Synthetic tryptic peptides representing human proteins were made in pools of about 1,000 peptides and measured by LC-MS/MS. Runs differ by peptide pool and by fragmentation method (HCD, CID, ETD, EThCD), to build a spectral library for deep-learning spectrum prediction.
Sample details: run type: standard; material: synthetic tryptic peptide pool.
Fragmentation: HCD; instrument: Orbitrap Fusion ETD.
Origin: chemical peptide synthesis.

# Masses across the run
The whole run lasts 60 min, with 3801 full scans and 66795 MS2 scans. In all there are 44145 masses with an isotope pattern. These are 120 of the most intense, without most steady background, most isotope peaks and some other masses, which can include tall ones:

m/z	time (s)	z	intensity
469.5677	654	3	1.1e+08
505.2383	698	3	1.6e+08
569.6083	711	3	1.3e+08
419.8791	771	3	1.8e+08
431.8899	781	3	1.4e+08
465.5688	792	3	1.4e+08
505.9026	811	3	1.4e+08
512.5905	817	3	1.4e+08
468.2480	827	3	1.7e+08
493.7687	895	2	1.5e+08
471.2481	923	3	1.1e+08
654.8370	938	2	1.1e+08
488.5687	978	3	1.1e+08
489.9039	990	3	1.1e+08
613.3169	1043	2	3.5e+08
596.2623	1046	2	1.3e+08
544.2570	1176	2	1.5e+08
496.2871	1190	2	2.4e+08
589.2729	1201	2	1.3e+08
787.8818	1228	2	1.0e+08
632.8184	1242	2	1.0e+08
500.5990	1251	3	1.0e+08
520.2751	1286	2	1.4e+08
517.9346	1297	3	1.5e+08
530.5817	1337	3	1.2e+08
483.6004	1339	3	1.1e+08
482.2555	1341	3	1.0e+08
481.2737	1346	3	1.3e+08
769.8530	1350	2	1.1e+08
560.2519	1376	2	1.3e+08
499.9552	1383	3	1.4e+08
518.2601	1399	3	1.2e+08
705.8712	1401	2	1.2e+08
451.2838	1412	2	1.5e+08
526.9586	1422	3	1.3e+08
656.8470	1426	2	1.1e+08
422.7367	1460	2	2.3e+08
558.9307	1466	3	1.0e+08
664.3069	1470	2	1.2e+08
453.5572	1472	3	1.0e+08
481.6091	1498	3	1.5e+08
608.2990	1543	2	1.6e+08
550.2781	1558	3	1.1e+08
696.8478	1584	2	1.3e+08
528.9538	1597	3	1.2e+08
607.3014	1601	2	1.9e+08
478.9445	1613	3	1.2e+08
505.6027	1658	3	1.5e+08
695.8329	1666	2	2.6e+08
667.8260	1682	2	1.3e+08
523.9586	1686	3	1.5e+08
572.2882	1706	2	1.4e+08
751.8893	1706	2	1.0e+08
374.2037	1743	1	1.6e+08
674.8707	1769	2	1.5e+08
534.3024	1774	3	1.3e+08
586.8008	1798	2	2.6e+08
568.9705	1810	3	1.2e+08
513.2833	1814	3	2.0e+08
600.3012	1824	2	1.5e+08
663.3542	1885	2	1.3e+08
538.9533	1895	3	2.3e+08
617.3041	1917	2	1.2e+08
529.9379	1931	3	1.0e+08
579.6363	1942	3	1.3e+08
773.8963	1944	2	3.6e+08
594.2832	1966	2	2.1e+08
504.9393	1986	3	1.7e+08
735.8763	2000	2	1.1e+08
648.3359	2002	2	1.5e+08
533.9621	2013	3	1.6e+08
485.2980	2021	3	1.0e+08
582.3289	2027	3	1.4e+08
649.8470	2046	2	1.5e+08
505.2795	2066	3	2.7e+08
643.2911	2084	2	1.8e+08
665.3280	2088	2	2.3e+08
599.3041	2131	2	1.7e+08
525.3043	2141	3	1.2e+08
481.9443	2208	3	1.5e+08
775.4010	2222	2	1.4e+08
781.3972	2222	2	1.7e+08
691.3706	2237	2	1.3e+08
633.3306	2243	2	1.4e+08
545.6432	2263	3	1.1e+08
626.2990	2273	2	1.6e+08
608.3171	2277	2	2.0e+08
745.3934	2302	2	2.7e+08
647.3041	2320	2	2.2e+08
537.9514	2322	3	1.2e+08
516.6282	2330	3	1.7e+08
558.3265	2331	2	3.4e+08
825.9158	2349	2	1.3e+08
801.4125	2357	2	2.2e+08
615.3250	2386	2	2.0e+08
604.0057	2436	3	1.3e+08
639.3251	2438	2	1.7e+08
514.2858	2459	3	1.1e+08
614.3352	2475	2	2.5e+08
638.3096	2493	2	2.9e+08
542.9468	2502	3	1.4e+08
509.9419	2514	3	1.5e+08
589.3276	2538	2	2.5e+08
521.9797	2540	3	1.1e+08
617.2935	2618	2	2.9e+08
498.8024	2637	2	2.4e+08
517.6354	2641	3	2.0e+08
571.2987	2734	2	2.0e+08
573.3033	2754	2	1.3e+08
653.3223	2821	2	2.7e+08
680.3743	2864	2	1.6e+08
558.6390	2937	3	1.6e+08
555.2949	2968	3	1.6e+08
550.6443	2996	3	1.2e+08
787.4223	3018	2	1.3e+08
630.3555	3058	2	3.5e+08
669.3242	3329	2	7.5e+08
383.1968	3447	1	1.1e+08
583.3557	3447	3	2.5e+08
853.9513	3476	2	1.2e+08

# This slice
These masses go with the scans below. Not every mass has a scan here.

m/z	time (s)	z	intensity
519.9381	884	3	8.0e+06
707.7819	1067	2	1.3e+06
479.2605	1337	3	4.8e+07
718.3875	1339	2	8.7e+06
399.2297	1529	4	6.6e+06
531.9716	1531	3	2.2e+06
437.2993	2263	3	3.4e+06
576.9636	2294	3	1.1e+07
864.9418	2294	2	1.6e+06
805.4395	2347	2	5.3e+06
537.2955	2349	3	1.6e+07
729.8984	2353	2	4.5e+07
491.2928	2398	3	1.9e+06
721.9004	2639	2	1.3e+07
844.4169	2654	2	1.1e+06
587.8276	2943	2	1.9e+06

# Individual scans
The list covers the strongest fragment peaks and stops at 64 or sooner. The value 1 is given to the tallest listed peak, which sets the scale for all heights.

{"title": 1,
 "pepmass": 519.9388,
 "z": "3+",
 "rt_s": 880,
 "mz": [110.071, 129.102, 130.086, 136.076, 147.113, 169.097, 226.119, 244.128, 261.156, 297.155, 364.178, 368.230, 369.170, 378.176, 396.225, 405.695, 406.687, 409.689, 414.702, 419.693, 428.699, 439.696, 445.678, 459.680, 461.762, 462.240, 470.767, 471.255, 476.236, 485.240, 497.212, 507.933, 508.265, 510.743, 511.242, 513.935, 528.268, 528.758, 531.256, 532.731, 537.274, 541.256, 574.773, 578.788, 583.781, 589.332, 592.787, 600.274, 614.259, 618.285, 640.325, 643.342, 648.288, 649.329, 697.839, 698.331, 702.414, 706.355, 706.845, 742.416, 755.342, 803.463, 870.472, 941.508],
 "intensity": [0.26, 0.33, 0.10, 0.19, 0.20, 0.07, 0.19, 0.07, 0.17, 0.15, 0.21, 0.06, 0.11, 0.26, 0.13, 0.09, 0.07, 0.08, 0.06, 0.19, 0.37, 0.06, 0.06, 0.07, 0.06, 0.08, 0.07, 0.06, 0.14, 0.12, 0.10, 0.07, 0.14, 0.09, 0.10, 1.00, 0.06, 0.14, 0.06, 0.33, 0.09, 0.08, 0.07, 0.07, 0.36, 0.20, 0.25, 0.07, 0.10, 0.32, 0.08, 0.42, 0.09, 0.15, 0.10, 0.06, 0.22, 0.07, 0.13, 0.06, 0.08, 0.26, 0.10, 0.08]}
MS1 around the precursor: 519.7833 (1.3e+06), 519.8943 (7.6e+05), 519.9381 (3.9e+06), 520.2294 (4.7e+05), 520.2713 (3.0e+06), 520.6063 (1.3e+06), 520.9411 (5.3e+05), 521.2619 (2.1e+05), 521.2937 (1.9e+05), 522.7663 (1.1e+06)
Proposed peptide: RSGETSHTISQLNK (0.99)
Matched peaks:
513.935 p-H2O(3+)
428.699 b8(2+)
583.781 b11-H2O(2+)
129.102 y1-H2O
618.285 b6
803.463 y7
378.176 b7(2+)
110.071 Imm-H
592.787 b11(2+)
702.414 y6
147.113 y1
589.332 y5
419.693 b8-H2O(2+)
261.156 y2
649.329 b12(2+)
476.236 b9-H2O(2+)
528.758 b10(2+)
485.240 b9(2+)
369.170 b7-H2O(2+)
130.086 y1-NH3
697.839 b13-NH3(2+)
640.325 b12-H2O(2+)
755.342 b7
600.274 b6-H2O
244.128 y2-NH3
470.767 y8(2+)
706.355 b13(2+)
698.331 b13-NH3(2+) 13C
531.256 b5
461.762 y8-H2O(2+)

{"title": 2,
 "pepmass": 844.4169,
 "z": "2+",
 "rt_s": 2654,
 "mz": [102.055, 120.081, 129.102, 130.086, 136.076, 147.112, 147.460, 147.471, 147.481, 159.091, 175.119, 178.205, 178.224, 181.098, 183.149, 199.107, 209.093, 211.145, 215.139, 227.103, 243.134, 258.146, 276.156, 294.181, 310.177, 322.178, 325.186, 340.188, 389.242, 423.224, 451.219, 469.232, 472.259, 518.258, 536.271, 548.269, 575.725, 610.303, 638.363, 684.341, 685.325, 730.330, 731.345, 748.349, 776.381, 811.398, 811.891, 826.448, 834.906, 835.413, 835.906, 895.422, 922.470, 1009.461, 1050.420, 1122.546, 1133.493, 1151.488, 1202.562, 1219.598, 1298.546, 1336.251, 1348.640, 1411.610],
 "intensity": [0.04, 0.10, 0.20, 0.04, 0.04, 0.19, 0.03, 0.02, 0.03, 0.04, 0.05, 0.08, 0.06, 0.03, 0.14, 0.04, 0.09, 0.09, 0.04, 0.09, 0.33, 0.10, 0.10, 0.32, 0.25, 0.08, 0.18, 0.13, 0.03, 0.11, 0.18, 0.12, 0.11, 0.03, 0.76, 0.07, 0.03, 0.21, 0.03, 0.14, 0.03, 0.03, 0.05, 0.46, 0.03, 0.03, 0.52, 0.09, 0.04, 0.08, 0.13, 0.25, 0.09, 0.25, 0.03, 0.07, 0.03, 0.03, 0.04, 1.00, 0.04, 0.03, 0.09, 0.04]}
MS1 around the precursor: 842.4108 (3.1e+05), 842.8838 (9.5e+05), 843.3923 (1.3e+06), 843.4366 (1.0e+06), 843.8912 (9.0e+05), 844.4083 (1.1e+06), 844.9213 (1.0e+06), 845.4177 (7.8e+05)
Proposed peptide: EPLEPLNFPDPEYK (0.99)
Matched peaks:
1219.598 y10
536.271 y4
748.349 y6
243.134 LE internal
1009.461 y8
310.177 y2
895.422 y7
610.303 y10(2+)
129.102 y1-H2O
147.112 y1
325.186 PLN internal
451.219 b4-H2O
183.149 PL-CO internal
684.341 PLNFPD internal
835.906 p-NH3(2+)
340.188 b3
469.232 b4
472.259 PLNF internal
120.081 Imm-F
227.103 b2
1348.640 y11
922.470 b8-H2O
211.145 PL internal
209.093 b2-H2O
322.178 b3-H2O
835.413 p-H2O(2+)
1122.546 y9
548.269 b5-H2O
215.139 LE-CO internal
102.055 a1
130.086 y1-NH3
199.107 a2
136.076 Imm-Y
1202.562 y10-NH3
776.381 b7-NH3
518.258 y4-H2O

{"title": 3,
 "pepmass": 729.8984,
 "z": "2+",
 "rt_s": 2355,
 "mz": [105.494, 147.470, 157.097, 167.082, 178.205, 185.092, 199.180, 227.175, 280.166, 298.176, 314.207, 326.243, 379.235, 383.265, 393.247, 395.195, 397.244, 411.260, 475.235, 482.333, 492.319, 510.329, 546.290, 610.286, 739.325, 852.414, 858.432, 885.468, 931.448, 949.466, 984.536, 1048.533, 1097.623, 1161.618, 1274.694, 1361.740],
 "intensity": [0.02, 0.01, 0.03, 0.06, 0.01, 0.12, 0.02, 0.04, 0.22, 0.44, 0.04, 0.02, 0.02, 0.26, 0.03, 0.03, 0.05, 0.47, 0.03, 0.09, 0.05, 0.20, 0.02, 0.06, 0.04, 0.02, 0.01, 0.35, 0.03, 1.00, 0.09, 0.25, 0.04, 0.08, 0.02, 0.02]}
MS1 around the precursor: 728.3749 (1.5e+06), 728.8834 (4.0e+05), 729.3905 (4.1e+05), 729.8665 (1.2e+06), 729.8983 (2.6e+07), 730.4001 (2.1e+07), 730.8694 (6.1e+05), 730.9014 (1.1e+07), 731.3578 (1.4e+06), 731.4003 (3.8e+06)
Proposed peptide: PSLIVPLESQM[Oxidation]TK (0.99)
Matched peaks:
949.466 y8
411.260 b4
298.176 b3
885.468 y8-CH4SO
383.265 a4
1048.533 y9
280.166 b3-H2O
510.329 b5
185.092 b2
482.333 a5
984.536 y9-CH4SO
1161.618 y10
167.082 b2-H2O
610.286 y5
492.319 b5-H2O
227.175 LI internal
739.325 y6
314.207 SLI internal
1097.623 y10-CH4SO
475.235 y8(2+)
931.448 y8-H2O
395.195 y3
393.247 b4-H2O
157.097 a2
326.243 LIV internal
1274.694 y11
852.414 y7
1361.740 y12
546.290 y5-CH4SO
199.180 LI-CO internal

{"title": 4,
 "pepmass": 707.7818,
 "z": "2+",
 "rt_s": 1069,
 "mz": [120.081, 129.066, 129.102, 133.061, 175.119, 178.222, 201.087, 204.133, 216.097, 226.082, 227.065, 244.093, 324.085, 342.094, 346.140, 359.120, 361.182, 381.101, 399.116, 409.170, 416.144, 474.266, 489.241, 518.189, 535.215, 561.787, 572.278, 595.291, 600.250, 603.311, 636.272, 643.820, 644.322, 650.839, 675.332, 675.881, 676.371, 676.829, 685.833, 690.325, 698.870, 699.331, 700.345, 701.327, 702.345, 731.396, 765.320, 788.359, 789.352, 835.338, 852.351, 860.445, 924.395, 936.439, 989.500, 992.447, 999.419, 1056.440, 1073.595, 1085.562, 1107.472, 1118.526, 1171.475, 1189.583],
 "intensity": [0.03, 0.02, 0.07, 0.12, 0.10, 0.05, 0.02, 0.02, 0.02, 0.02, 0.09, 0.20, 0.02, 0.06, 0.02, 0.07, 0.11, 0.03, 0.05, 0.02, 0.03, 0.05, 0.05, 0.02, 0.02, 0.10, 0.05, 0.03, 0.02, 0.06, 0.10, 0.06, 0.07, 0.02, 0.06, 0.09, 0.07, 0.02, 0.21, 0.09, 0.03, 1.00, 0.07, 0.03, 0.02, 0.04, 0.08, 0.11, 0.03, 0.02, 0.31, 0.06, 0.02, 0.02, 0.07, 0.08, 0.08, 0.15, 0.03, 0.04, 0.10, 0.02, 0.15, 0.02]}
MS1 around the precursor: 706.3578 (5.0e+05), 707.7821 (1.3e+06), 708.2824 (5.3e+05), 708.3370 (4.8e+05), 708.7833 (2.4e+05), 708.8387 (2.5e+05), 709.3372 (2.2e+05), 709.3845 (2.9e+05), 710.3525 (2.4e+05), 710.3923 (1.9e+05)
Proposed peptide: DQDGFSEM[Oxidation]QGER (0.99)
Matched peaks:
852.351 y7
244.093 b2
1171.475 y10
1056.440 y9
361.182 y3
788.359 y7-CH4SO
175.119 y1
1107.472 y10-CH4SO
636.272 y5
227.065 b2-NH3
992.447 y9-CH4SO
765.320 y6
999.419 y8
359.120 b3
342.094 b3-NH3
399.116 b4-NH3
489.241 y4
572.278 y5-CH4SO
120.081 Imm-F
789.352 y7-CH4SO 13C
701.327 y6-CH4SO
416.144 b4
216.097 a2
226.082 b2-H2O

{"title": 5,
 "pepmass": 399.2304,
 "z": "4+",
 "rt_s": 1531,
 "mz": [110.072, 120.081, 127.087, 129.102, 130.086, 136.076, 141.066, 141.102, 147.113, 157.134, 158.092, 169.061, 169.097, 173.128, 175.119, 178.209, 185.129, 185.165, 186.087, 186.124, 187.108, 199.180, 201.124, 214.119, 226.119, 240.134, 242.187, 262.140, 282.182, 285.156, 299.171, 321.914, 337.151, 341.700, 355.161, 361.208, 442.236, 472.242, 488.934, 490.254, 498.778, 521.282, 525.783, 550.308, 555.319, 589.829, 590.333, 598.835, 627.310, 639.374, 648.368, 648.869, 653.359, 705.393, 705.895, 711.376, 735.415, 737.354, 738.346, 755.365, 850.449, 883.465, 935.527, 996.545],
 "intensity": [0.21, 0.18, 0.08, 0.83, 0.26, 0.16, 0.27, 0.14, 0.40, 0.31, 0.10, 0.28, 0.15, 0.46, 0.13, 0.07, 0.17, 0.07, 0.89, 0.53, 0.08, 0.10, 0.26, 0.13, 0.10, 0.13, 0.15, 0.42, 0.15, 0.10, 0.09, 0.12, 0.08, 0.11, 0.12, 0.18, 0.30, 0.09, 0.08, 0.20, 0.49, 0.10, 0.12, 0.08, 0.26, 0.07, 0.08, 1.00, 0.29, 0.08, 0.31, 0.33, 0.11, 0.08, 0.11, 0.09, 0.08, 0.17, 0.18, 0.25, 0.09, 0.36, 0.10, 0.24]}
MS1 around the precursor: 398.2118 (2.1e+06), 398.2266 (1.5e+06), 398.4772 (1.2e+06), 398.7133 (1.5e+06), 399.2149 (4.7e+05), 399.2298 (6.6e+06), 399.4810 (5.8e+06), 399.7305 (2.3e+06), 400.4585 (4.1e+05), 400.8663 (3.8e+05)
Proposed peptide: IANVSILKQHEVDK (0.99)
Matched peaks:
598.835 y10(2+)
186.087 AN internal
129.102 y1-H2O
186.124 NV-CO internal
498.778 y8(2+)
173.128 SI-CO internal
262.140 y2
147.113 y1
883.465 y7
648.869 y11(2+) 13C
157.134 a2
648.368 y11(2+)
442.236 y7(2+)
627.310 y5
555.319 y9(2+)
201.124 SI internal
130.086 y1-NH3
755.365 y6
996.545 y8
110.072 Imm-H
490.254 y4
738.346 y6-NH3
361.208 y3
185.129 b2
737.354 y6-H2O
242.187 LK internal
169.097 VS-H2O internal
214.119 NV internal
705.895 y12(2+) 13C
285.156 ANV internal
158.092 AN-CO internal
299.171 b3
472.242 y4-H2O
187.108 VS internal
705.393 y12(2+)
590.333 y10-H2O(2+) 13C
589.829 y10-H2O(2+)

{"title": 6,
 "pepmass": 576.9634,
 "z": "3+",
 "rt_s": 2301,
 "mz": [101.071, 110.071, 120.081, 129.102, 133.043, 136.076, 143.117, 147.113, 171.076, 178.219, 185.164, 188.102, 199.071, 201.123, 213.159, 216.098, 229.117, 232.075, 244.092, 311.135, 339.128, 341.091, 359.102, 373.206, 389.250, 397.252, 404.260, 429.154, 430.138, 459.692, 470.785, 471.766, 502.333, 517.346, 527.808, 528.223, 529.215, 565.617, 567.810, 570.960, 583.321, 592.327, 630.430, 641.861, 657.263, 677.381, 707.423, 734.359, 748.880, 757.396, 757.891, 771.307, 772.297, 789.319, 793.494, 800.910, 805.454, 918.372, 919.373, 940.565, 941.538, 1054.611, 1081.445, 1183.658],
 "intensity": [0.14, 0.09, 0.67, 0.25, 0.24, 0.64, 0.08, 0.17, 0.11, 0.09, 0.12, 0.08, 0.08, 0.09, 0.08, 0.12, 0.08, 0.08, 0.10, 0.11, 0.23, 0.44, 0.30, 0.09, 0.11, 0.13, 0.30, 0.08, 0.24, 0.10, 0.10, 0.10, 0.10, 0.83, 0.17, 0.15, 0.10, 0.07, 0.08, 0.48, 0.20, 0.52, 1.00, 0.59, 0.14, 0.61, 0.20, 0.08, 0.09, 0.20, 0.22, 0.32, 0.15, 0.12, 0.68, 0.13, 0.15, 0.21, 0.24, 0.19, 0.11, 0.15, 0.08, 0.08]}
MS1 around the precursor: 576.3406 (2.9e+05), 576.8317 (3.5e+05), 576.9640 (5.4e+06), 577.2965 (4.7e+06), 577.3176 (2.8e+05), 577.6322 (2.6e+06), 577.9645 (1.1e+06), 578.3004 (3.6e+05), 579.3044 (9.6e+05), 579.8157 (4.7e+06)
Proposed peptide: QSC[Carbamidomethyl]AVENFYILTRK (0.99)
Matched peaks:
630.430 y5
517.346 y4
793.494 y6
120.081 Imm-F
136.076 Imm-Y
677.381 y11(2+)
641.861 y10(2+)
592.327 y9(2+)
570.960 p-H2O(3+)
771.307 b7-H2O
404.260 y3
359.102 b3-NH3
129.102 y1-H2O
133.043 Imm-C(cam)
919.373 b8-H2O 13C
430.138 b4-NH3
757.891 y12(2+) 13C
918.372 b8-H2O
757.396 y12(2+)
583.321 y9-H2O(2+)
940.565 y7
147.113 y1
527.808 y8(2+)
528.223 b5-H2O
1054.611 y8
772.297 b7-NH3
657.263 b6-H2O
101.071 a1
800.910 y13(2+)
397.252 y6(2+)
789.319 b7
216.098 b2
311.135 FY internal
470.785 y7(2+)
244.092 EN internal
201.123 VE-CO internal
748.880 y12-NH3(2+)
199.071 b2-NH3
232.075 C[Carbamidomethyl]A internal
188.102 a2
429.154 b4-H2O
229.117 VE internal
1081.445 b9-H2O
1183.658 y9

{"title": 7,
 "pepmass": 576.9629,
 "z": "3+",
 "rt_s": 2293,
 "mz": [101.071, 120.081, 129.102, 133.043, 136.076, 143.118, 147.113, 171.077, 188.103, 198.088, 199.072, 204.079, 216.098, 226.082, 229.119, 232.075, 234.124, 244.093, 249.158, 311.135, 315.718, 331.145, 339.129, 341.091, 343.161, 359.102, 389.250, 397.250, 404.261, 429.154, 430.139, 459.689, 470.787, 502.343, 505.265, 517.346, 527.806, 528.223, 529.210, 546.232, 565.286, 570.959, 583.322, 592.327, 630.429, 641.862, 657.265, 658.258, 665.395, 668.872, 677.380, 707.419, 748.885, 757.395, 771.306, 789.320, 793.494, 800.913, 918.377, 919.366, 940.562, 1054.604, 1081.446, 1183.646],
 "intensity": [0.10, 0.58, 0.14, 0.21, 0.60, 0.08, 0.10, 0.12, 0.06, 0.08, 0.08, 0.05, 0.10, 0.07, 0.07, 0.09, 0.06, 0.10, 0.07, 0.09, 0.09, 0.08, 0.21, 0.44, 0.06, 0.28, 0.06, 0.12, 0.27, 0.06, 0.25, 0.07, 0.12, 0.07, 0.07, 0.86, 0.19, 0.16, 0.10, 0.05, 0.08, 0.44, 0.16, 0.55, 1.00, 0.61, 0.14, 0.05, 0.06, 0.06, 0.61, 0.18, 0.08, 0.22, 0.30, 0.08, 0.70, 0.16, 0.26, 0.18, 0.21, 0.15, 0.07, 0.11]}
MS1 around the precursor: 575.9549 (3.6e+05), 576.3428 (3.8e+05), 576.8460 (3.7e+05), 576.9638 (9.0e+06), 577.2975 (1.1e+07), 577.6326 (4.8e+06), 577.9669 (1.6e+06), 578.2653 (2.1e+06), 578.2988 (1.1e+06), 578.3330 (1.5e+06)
Same precursor as scan 6 and at about the same time. Recurring here: scan 6's y8, y8(2+), y9, y9(2+), y10(2+), y11(2+), y12(2+) and y13(2+).
Proposed peptide: QSC[Carbamidomethyl]AVENFYILTRK (0.99)
Matched peaks:
630.429 y5
517.346 y4
793.494 y6
677.380 y11(2+)
641.862 y10(2+)
136.076 Imm-Y
120.081 Imm-F
592.327 y9(2+)
570.959 p-H2O(3+)
771.306 b7-H2O
359.102 b3-NH3
404.261 y3
918.377 b8-H2O
430.139 b4-NH3
757.395 y12(2+)
940.562 y7
133.043 Imm-C(cam)
527.806 y8(2+)
919.366 b8-NH3
528.223 b5-H2O
583.322 y9-H2O(2+)
800.913 y13(2+)
1054.604 y8
657.265 b6-H2O
129.102 y1-H2O
470.787 y7(2+)
397.250 y6(2+)
1183.646 y9
147.113 y1
529.210 b5-NH3
101.071 a1
216.098 b2
244.093 EN internal
311.135 FY internal
232.075 C[Carbamidomethyl]A internal
315.718 y5(2+)
748.885 y12-NH3(2+)
198.088 b2-H2O
199.072 b2-NH3
789.320 b7
331.145 C[Carbamidomethyl]AV internal
505.265 y12(3+)
229.119 VE internal
1081.446 b9-H2O
226.082 EN-H2O internal
429.154 b4-H2O
188.103 a2
668.872 y11-NH3(2+)
343.161 VEN internal
546.232 b5
658.258 b6-H2O 13C
204.079 C[Carbamidomethyl]A-CO internal

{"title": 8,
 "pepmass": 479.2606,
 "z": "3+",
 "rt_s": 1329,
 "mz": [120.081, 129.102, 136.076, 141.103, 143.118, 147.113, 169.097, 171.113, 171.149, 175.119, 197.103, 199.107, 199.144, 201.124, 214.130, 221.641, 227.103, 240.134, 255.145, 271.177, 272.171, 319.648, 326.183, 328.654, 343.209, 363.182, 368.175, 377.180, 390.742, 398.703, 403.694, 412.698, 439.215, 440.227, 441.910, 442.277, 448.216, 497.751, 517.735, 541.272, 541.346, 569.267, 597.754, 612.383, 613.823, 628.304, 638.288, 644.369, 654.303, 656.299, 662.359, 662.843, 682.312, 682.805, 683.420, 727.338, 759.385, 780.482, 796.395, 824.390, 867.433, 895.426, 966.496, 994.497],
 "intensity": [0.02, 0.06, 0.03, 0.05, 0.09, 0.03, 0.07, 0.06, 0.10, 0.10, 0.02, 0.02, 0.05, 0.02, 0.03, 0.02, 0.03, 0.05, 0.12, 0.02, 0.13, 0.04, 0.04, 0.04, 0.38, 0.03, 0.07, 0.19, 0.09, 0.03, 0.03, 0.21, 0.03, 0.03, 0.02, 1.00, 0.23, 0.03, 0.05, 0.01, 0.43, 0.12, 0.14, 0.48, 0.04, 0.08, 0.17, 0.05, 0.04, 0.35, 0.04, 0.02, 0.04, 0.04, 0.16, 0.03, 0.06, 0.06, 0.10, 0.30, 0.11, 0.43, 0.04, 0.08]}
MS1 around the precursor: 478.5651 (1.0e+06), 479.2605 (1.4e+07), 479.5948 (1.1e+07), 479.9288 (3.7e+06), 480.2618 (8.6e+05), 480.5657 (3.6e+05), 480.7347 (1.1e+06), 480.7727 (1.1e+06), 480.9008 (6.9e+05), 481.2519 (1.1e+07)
Proposed peptide: GRPEESPAAVVAPR (0.99)
Matched peaks:
442.277 y4
612.383 y6
895.426 b9
541.346 y5
343.209 y3
656.299 b6
824.390 b8
448.216 b9(2+)
412.698 b8(2+)
377.180 b7(2+)
638.288 b6-H2O
683.420 y7
272.171 y2
569.267 b5
255.145 y2-NH3
867.433 a9
171.149 VV-CO internal
175.119 y1
796.395 a8
390.742 y8(2+)
143.118 AV-CO internal
994.497 b10
628.304 a6
169.097 PA internal
368.175 b7-H2O(2+)
171.113 AV internal
240.134 PAA internal
141.103 PA-CO internal
199.144 VV internal
328.654 b6(2+)
966.496 a10
326.183 y3-NH3
319.648 b6-H2O(2+)
214.130 b2
497.751 b10(2+)
440.227 b4
403.694 b8-H2O(2+)
439.215 b9-H2O(2+)
227.103 PE internal
271.177 y5(2+)
197.103 b2-NH3
199.107 PE-CO internal
221.641 y4(2+)
541.272 a5

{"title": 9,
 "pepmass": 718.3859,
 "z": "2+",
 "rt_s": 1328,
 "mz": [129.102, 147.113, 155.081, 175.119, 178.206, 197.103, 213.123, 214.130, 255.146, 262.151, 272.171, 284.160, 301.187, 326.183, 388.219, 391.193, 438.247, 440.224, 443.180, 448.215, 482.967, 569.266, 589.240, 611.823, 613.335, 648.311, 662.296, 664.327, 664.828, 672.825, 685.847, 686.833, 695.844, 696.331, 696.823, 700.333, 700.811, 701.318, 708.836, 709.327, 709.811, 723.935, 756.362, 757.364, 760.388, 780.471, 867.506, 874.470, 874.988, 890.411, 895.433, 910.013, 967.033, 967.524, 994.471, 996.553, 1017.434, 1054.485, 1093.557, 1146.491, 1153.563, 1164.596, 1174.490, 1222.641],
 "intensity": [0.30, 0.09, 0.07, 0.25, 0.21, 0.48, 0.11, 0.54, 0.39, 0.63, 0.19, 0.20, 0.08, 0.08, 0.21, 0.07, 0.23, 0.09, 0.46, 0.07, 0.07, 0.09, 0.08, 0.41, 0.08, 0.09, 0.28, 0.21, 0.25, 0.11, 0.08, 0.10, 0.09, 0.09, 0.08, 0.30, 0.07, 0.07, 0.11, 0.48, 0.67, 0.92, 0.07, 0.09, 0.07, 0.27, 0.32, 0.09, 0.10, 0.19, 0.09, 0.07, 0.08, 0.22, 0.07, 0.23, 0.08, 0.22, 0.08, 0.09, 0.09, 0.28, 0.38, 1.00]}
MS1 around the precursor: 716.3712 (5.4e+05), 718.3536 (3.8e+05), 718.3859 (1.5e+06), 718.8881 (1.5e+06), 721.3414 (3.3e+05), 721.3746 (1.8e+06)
Same neutral mass as scan 8, at another charge and at about the same time. Shared peaks include that scan's b2, b4, b5, b9, b9(2+), y1 and y2.
Proposed peptide: GRPEESPAAVVAPR (0.99)
Matched peaks:
1222.641 y12
214.130 b2
197.103 b2-NH3
443.180 PEES internal
611.823 y12(2+)
255.146 y2-NH3
867.506 y9
1164.596 b12
780.471 y8
175.119 y1
996.553 y10
272.171 y2
569.266 b5
440.224 b4
895.433 b9
326.183 y3-NH3
1093.557 b11
448.215 b9(2+)

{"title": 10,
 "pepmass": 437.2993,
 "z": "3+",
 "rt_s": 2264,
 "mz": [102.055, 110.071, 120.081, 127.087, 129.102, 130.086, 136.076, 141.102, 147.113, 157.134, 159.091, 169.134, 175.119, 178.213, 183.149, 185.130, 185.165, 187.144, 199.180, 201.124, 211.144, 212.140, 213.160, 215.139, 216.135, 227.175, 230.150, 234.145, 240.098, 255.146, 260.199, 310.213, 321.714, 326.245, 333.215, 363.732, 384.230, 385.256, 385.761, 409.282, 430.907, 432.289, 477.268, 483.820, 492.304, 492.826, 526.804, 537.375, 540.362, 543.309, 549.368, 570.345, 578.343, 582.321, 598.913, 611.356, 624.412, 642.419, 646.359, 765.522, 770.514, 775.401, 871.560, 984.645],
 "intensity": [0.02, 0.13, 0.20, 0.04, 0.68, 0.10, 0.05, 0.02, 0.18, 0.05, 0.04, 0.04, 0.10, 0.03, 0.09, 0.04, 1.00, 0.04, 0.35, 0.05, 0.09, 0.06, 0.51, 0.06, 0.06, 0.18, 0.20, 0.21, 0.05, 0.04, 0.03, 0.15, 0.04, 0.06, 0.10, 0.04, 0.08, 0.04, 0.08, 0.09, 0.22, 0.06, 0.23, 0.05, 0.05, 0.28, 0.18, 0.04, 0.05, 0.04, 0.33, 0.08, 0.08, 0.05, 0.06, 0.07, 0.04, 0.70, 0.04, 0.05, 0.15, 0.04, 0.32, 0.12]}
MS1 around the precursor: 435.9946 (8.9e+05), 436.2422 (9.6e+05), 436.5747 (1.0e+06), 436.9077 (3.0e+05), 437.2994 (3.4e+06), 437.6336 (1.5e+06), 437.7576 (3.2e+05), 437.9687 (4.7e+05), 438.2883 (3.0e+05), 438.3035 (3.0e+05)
Proposed peptide: IVILTKPLVVSK (0.99)
Matched peaks:
185.165 a2
642.419 y6
129.102 y1-H2O
213.160 b2
199.180 IL-CO internal
549.368 y10(2+)
871.560 y8
492.826 y9(2+)
234.145 y2
230.150 TK internal
227.175 IL internal
147.113 y1
770.514 y7
310.213 PLV internal
984.645 y9
333.215 y3
130.086 y1-NH3
211.144 PL internal
183.149 PL-CO internal
409.282 PLVV internal
385.761 y7(2+)
212.140 TK-H2O internal
215.139 LT internal
216.135 y2-H2O
326.245 b3
765.522 b7
483.820 y9-H2O(2+)
624.412 y6-H2O
187.144 LT-CO internal
321.714 y6(2+)

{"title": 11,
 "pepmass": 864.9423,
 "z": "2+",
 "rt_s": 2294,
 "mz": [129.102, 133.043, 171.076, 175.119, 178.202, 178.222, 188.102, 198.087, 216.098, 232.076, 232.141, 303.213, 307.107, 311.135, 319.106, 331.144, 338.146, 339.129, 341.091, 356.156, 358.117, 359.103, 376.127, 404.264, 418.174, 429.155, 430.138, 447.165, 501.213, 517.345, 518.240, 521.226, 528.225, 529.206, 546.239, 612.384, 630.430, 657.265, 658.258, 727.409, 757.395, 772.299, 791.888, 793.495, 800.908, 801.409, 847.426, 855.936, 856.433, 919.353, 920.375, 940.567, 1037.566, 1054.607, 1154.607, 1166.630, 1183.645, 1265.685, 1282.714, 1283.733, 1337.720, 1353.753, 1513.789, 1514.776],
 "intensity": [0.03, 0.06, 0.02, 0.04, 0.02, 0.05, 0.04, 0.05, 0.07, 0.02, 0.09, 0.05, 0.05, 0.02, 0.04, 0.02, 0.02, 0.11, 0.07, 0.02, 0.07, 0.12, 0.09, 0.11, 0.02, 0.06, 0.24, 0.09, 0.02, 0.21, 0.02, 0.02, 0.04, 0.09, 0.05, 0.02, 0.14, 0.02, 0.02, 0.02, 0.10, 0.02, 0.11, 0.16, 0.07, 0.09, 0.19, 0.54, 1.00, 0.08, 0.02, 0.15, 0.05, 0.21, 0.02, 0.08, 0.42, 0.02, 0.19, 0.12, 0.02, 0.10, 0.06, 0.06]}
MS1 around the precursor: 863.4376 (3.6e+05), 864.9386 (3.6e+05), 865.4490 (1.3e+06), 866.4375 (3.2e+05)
Same neutral mass as scan 6, in a different charge state and at about the same time. Shared peaks include scan 6's y4, y5, y6, y7, y8, y9, y12(2+) and y13(2+).
Proposed peptide: QSC[Carbamidomethyl]AVENFYILTRK (0.99)
Matched peaks:
856.433 p-NH3(2+)
855.936 p-H2O(2+)
1183.645 y9
430.138 b4-NH3
1054.607 y8
517.345 y4
1282.714 y10
793.495 y6
940.567 y7
630.430 y5
359.103 b3-NH3
1283.733 y10 13C
791.888 b13(2+)
404.264 y3
1353.753 y11
757.395 y12(2+)
447.165 b4
529.206 b5-NH3
376.127 b3
801.409 y13(2+) 13C
919.353 b8-NH3
1166.630 y9-NH3
358.117 b3-H2O
800.908 y13(2+)
216.098 b2
429.155 b4-H2O
133.043 Imm-C(cam)
1514.776 y12 13C
1513.789 y12
1037.566 y8-NH3
198.087 b2-H2O
303.213 y2
546.239 b5
188.102 a2
319.106 SC[Carbamidomethyl]A internal
528.225 b5-H2O
129.102 y1-H2O
311.135 FY internal
657.265 b6-H2O
232.076 C[Carbamidomethyl]A internal
518.240 a5
418.174 SC[Carbamidomethyl]AV internal
331.144 C[Carbamidomethyl]AV internal
658.258 b6-NH3
772.299 b7-NH3
1265.685 y10-NH3

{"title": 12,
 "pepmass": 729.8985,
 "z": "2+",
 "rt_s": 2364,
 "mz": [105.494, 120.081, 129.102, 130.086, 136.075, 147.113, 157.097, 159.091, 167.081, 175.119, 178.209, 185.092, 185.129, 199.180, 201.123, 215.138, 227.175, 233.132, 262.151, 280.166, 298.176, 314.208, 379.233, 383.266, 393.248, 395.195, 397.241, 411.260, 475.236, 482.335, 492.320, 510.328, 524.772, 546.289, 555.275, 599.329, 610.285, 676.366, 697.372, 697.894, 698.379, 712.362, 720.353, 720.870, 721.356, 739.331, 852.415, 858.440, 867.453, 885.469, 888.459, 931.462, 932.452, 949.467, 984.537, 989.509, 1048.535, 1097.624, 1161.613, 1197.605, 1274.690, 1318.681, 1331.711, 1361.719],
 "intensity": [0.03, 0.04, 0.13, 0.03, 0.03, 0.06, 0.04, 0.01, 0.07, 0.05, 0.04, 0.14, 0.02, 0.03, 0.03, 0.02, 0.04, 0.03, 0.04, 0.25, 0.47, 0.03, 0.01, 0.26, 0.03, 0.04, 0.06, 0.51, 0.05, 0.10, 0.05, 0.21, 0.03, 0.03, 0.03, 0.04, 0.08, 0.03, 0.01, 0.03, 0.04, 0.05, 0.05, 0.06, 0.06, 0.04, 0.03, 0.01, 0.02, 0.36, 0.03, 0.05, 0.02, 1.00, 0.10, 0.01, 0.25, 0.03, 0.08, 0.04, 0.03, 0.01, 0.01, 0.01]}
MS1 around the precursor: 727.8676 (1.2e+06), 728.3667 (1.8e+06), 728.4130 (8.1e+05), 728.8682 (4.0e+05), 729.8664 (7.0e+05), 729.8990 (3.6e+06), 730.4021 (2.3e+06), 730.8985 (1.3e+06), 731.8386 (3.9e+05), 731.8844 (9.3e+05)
Same precursor as scan 3 and at about the same time. Shared peaks include that scan's y6, y7, y8, y8(2+), y9, y10, y11 and y12.
Proposed peptide: PSLIVPLESQM[Oxidation]TK (0.99)
Matched peaks:
949.467 y8
411.260 b4
298.176 b3
885.469 y8-CH4SO
383.266 a4
1048.535 y9
280.166 b3-H2O
510.328 b5
185.092 b2
129.102 y1-H2O
984.537 y9-CH4SO
482.335 a5
1161.613 y10
610.285 y5
167.081 b2-H2O
147.113 y1
931.462 y8-H2O
475.236 y8(2+)
492.320 b5-H2O
227.175 LI internal
157.097 a2
739.331 y6
395.195 y3
697.894 p-CH4SO(2+)
393.248 b4-H2O
201.123 SL internal
199.180 LI-CO internal
1097.624 y10-CH4SO
1274.690 y11
130.086 y1-NH3
852.415 y7
555.275 PLESQ internal
546.289 y5-CH4SO
524.772 y9(2+)
314.208 SLI internal
932.452 y8-NH3
1361.719 y12

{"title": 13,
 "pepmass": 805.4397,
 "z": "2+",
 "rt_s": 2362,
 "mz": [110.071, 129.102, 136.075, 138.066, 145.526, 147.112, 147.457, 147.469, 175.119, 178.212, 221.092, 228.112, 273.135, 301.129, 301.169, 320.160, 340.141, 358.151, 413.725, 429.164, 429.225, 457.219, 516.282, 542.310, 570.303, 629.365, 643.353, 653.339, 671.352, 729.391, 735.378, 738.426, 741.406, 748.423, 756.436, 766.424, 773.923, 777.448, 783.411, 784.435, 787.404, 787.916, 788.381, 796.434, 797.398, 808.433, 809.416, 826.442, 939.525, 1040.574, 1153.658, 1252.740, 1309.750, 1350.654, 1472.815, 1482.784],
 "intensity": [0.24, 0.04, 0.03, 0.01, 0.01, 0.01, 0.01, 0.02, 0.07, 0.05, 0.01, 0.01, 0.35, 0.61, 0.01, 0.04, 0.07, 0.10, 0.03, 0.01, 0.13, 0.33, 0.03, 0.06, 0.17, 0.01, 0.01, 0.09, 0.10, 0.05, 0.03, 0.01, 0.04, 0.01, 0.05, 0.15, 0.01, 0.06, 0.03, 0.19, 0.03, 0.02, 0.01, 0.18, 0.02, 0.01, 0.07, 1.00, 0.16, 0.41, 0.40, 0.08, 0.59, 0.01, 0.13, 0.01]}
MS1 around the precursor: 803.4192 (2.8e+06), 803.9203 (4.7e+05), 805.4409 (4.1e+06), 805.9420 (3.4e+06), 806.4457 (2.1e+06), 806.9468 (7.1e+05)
Proposed peptide: HYGVITLPPNLTER (0.99)
Matched peaks:
826.442 y7
301.129 b2
1309.750 y12
1040.574 y9
1153.658 y10
273.135 a2
457.219 b4
110.071 Imm-H
784.435 b7
796.434 p-H2O(2+)
570.303 b5
939.525 y8
766.424 b7-H2O
1472.815 y13
429.225 a4
358.151 b3
671.352 b6
653.339 b6-H2O
809.416 y7-NH3
175.119 y1
340.141 b3-H2O
542.310 a5
756.436 a7
729.391 y6
320.160 YGV internal
136.075 Imm-Y
413.725 y7(2+)
643.353 a6
808.433 y7-H2O
221.092 YG internal

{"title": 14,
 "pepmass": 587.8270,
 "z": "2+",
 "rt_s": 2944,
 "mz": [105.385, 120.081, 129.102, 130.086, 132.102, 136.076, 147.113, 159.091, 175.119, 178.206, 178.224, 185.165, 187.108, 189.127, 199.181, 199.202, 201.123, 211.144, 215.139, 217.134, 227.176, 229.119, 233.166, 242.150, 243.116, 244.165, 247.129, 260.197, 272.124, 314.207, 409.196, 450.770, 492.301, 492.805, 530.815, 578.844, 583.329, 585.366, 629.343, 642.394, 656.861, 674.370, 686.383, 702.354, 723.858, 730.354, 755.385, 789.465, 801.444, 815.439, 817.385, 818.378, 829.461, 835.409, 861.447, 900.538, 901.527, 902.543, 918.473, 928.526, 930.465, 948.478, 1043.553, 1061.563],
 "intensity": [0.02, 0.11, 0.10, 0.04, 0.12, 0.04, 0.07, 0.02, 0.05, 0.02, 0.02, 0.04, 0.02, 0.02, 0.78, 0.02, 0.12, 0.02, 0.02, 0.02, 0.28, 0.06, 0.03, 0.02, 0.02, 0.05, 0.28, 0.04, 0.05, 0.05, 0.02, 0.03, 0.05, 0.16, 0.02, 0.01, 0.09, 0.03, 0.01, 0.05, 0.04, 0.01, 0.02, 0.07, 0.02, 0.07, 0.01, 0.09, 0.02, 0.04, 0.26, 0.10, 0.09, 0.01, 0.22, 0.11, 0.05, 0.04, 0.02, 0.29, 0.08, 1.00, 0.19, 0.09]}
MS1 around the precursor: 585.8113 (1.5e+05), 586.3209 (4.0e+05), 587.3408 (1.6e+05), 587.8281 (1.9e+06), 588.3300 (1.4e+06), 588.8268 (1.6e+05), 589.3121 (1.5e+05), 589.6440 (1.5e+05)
Proposed peptide: LISPRDFVDL (0.99)
Matched peaks:
948.478 y8
199.181 a2
928.526 b8
227.176 b2
247.129 y2
861.447 y7
1043.553 b9
201.123 IS internal
132.102 y1
120.081 Imm-F
900.538 a8
829.461 b7
1061.563 y9
930.465 y8-H2O
730.354 PRDFVD internal
229.119 y2-H2O
314.207 b3
901.527 a8 13C
902.543 a8 13C2

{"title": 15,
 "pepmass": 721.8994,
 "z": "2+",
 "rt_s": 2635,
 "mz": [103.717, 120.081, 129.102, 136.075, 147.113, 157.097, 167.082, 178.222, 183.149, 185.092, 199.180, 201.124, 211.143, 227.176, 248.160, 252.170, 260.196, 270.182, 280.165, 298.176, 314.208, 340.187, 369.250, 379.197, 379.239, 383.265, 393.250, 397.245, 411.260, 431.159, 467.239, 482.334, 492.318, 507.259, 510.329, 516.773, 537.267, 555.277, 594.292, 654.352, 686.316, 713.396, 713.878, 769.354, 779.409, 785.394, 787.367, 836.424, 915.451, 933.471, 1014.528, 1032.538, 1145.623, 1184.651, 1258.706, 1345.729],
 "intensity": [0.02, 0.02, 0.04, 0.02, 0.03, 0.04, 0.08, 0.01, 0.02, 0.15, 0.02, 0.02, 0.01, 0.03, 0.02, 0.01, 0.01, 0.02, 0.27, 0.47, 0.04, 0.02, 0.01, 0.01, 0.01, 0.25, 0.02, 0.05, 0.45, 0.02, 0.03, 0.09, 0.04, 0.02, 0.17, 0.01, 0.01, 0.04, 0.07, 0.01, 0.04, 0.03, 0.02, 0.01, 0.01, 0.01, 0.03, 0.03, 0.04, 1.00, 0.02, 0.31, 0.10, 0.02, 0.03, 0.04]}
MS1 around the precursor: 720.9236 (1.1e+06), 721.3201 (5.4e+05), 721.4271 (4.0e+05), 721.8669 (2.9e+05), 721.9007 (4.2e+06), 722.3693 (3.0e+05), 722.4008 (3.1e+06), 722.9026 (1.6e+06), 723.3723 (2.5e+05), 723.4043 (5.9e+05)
Against scan 3, this peptide measures about 16.00 Da lighter. Shared peaks include that scan's b2, b3, b4 and b5. Shifted by that mass, divided by the ion's charge: that scan's y3 to 379.197, y5 to 594.292, y7 to 836.424, y8 to 933.471, y8(2+) to 467.239.
Proposed peptide: PSLIVPLESQMTK (0.99)
Matched peaks:
933.471 y8
298.176 b3
411.260 b4
1032.538 y9
280.165 b3-H2O
383.265 a4
510.329 b5
185.092 b2
1145.623 y10
482.334 a5
167.082 b2-H2O
594.292 y5
686.316 PLESQM internal
157.097 a2
492.318 b5-H2O
129.102 y1-H2O
314.208 SLI internal
915.451 y8-H2O
1345.729 y12
555.277 PLESQ internal
1258.706 y11
227.176 LI internal
467.239 y8(2+)
147.113 y1
836.424 y7
201.124 SL internal
393.250 b4-H2O
199.180 LI-CO internal
340.187 PLE internal
507.259 y4
248.160 y2
270.182 a3
1014.528 y9-H2O
183.149 PL-CO internal
379.197 y3
516.773 y9(2+)
211.143 PL internal

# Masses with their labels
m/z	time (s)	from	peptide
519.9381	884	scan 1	RSGETSHTISQLNK
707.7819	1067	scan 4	DQDGFSEM[Oxidation]QGER
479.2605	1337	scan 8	GRPEESPAAVVAPR
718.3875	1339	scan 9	GRPEESPAAVVAPR
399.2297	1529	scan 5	IANVSILKQHEVDK
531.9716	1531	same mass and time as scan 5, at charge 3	IANVSILKQHEVDK
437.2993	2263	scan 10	IVILTKPLVVSK
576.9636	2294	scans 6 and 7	QSC[Carbamidomethyl]AVENFYILTRK
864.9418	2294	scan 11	QSC[Carbamidomethyl]AVENFYILTRK
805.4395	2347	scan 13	HYGVITLPPNLTER
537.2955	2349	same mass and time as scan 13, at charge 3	HYGVITLPPNLTER
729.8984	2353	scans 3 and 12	PSLIVPLESQM[Oxidation]TK
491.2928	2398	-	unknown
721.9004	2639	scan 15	PSLIVPLESQMTK
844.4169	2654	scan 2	EPLEPLNFPDPEYK
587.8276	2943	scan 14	LISPRDFVDL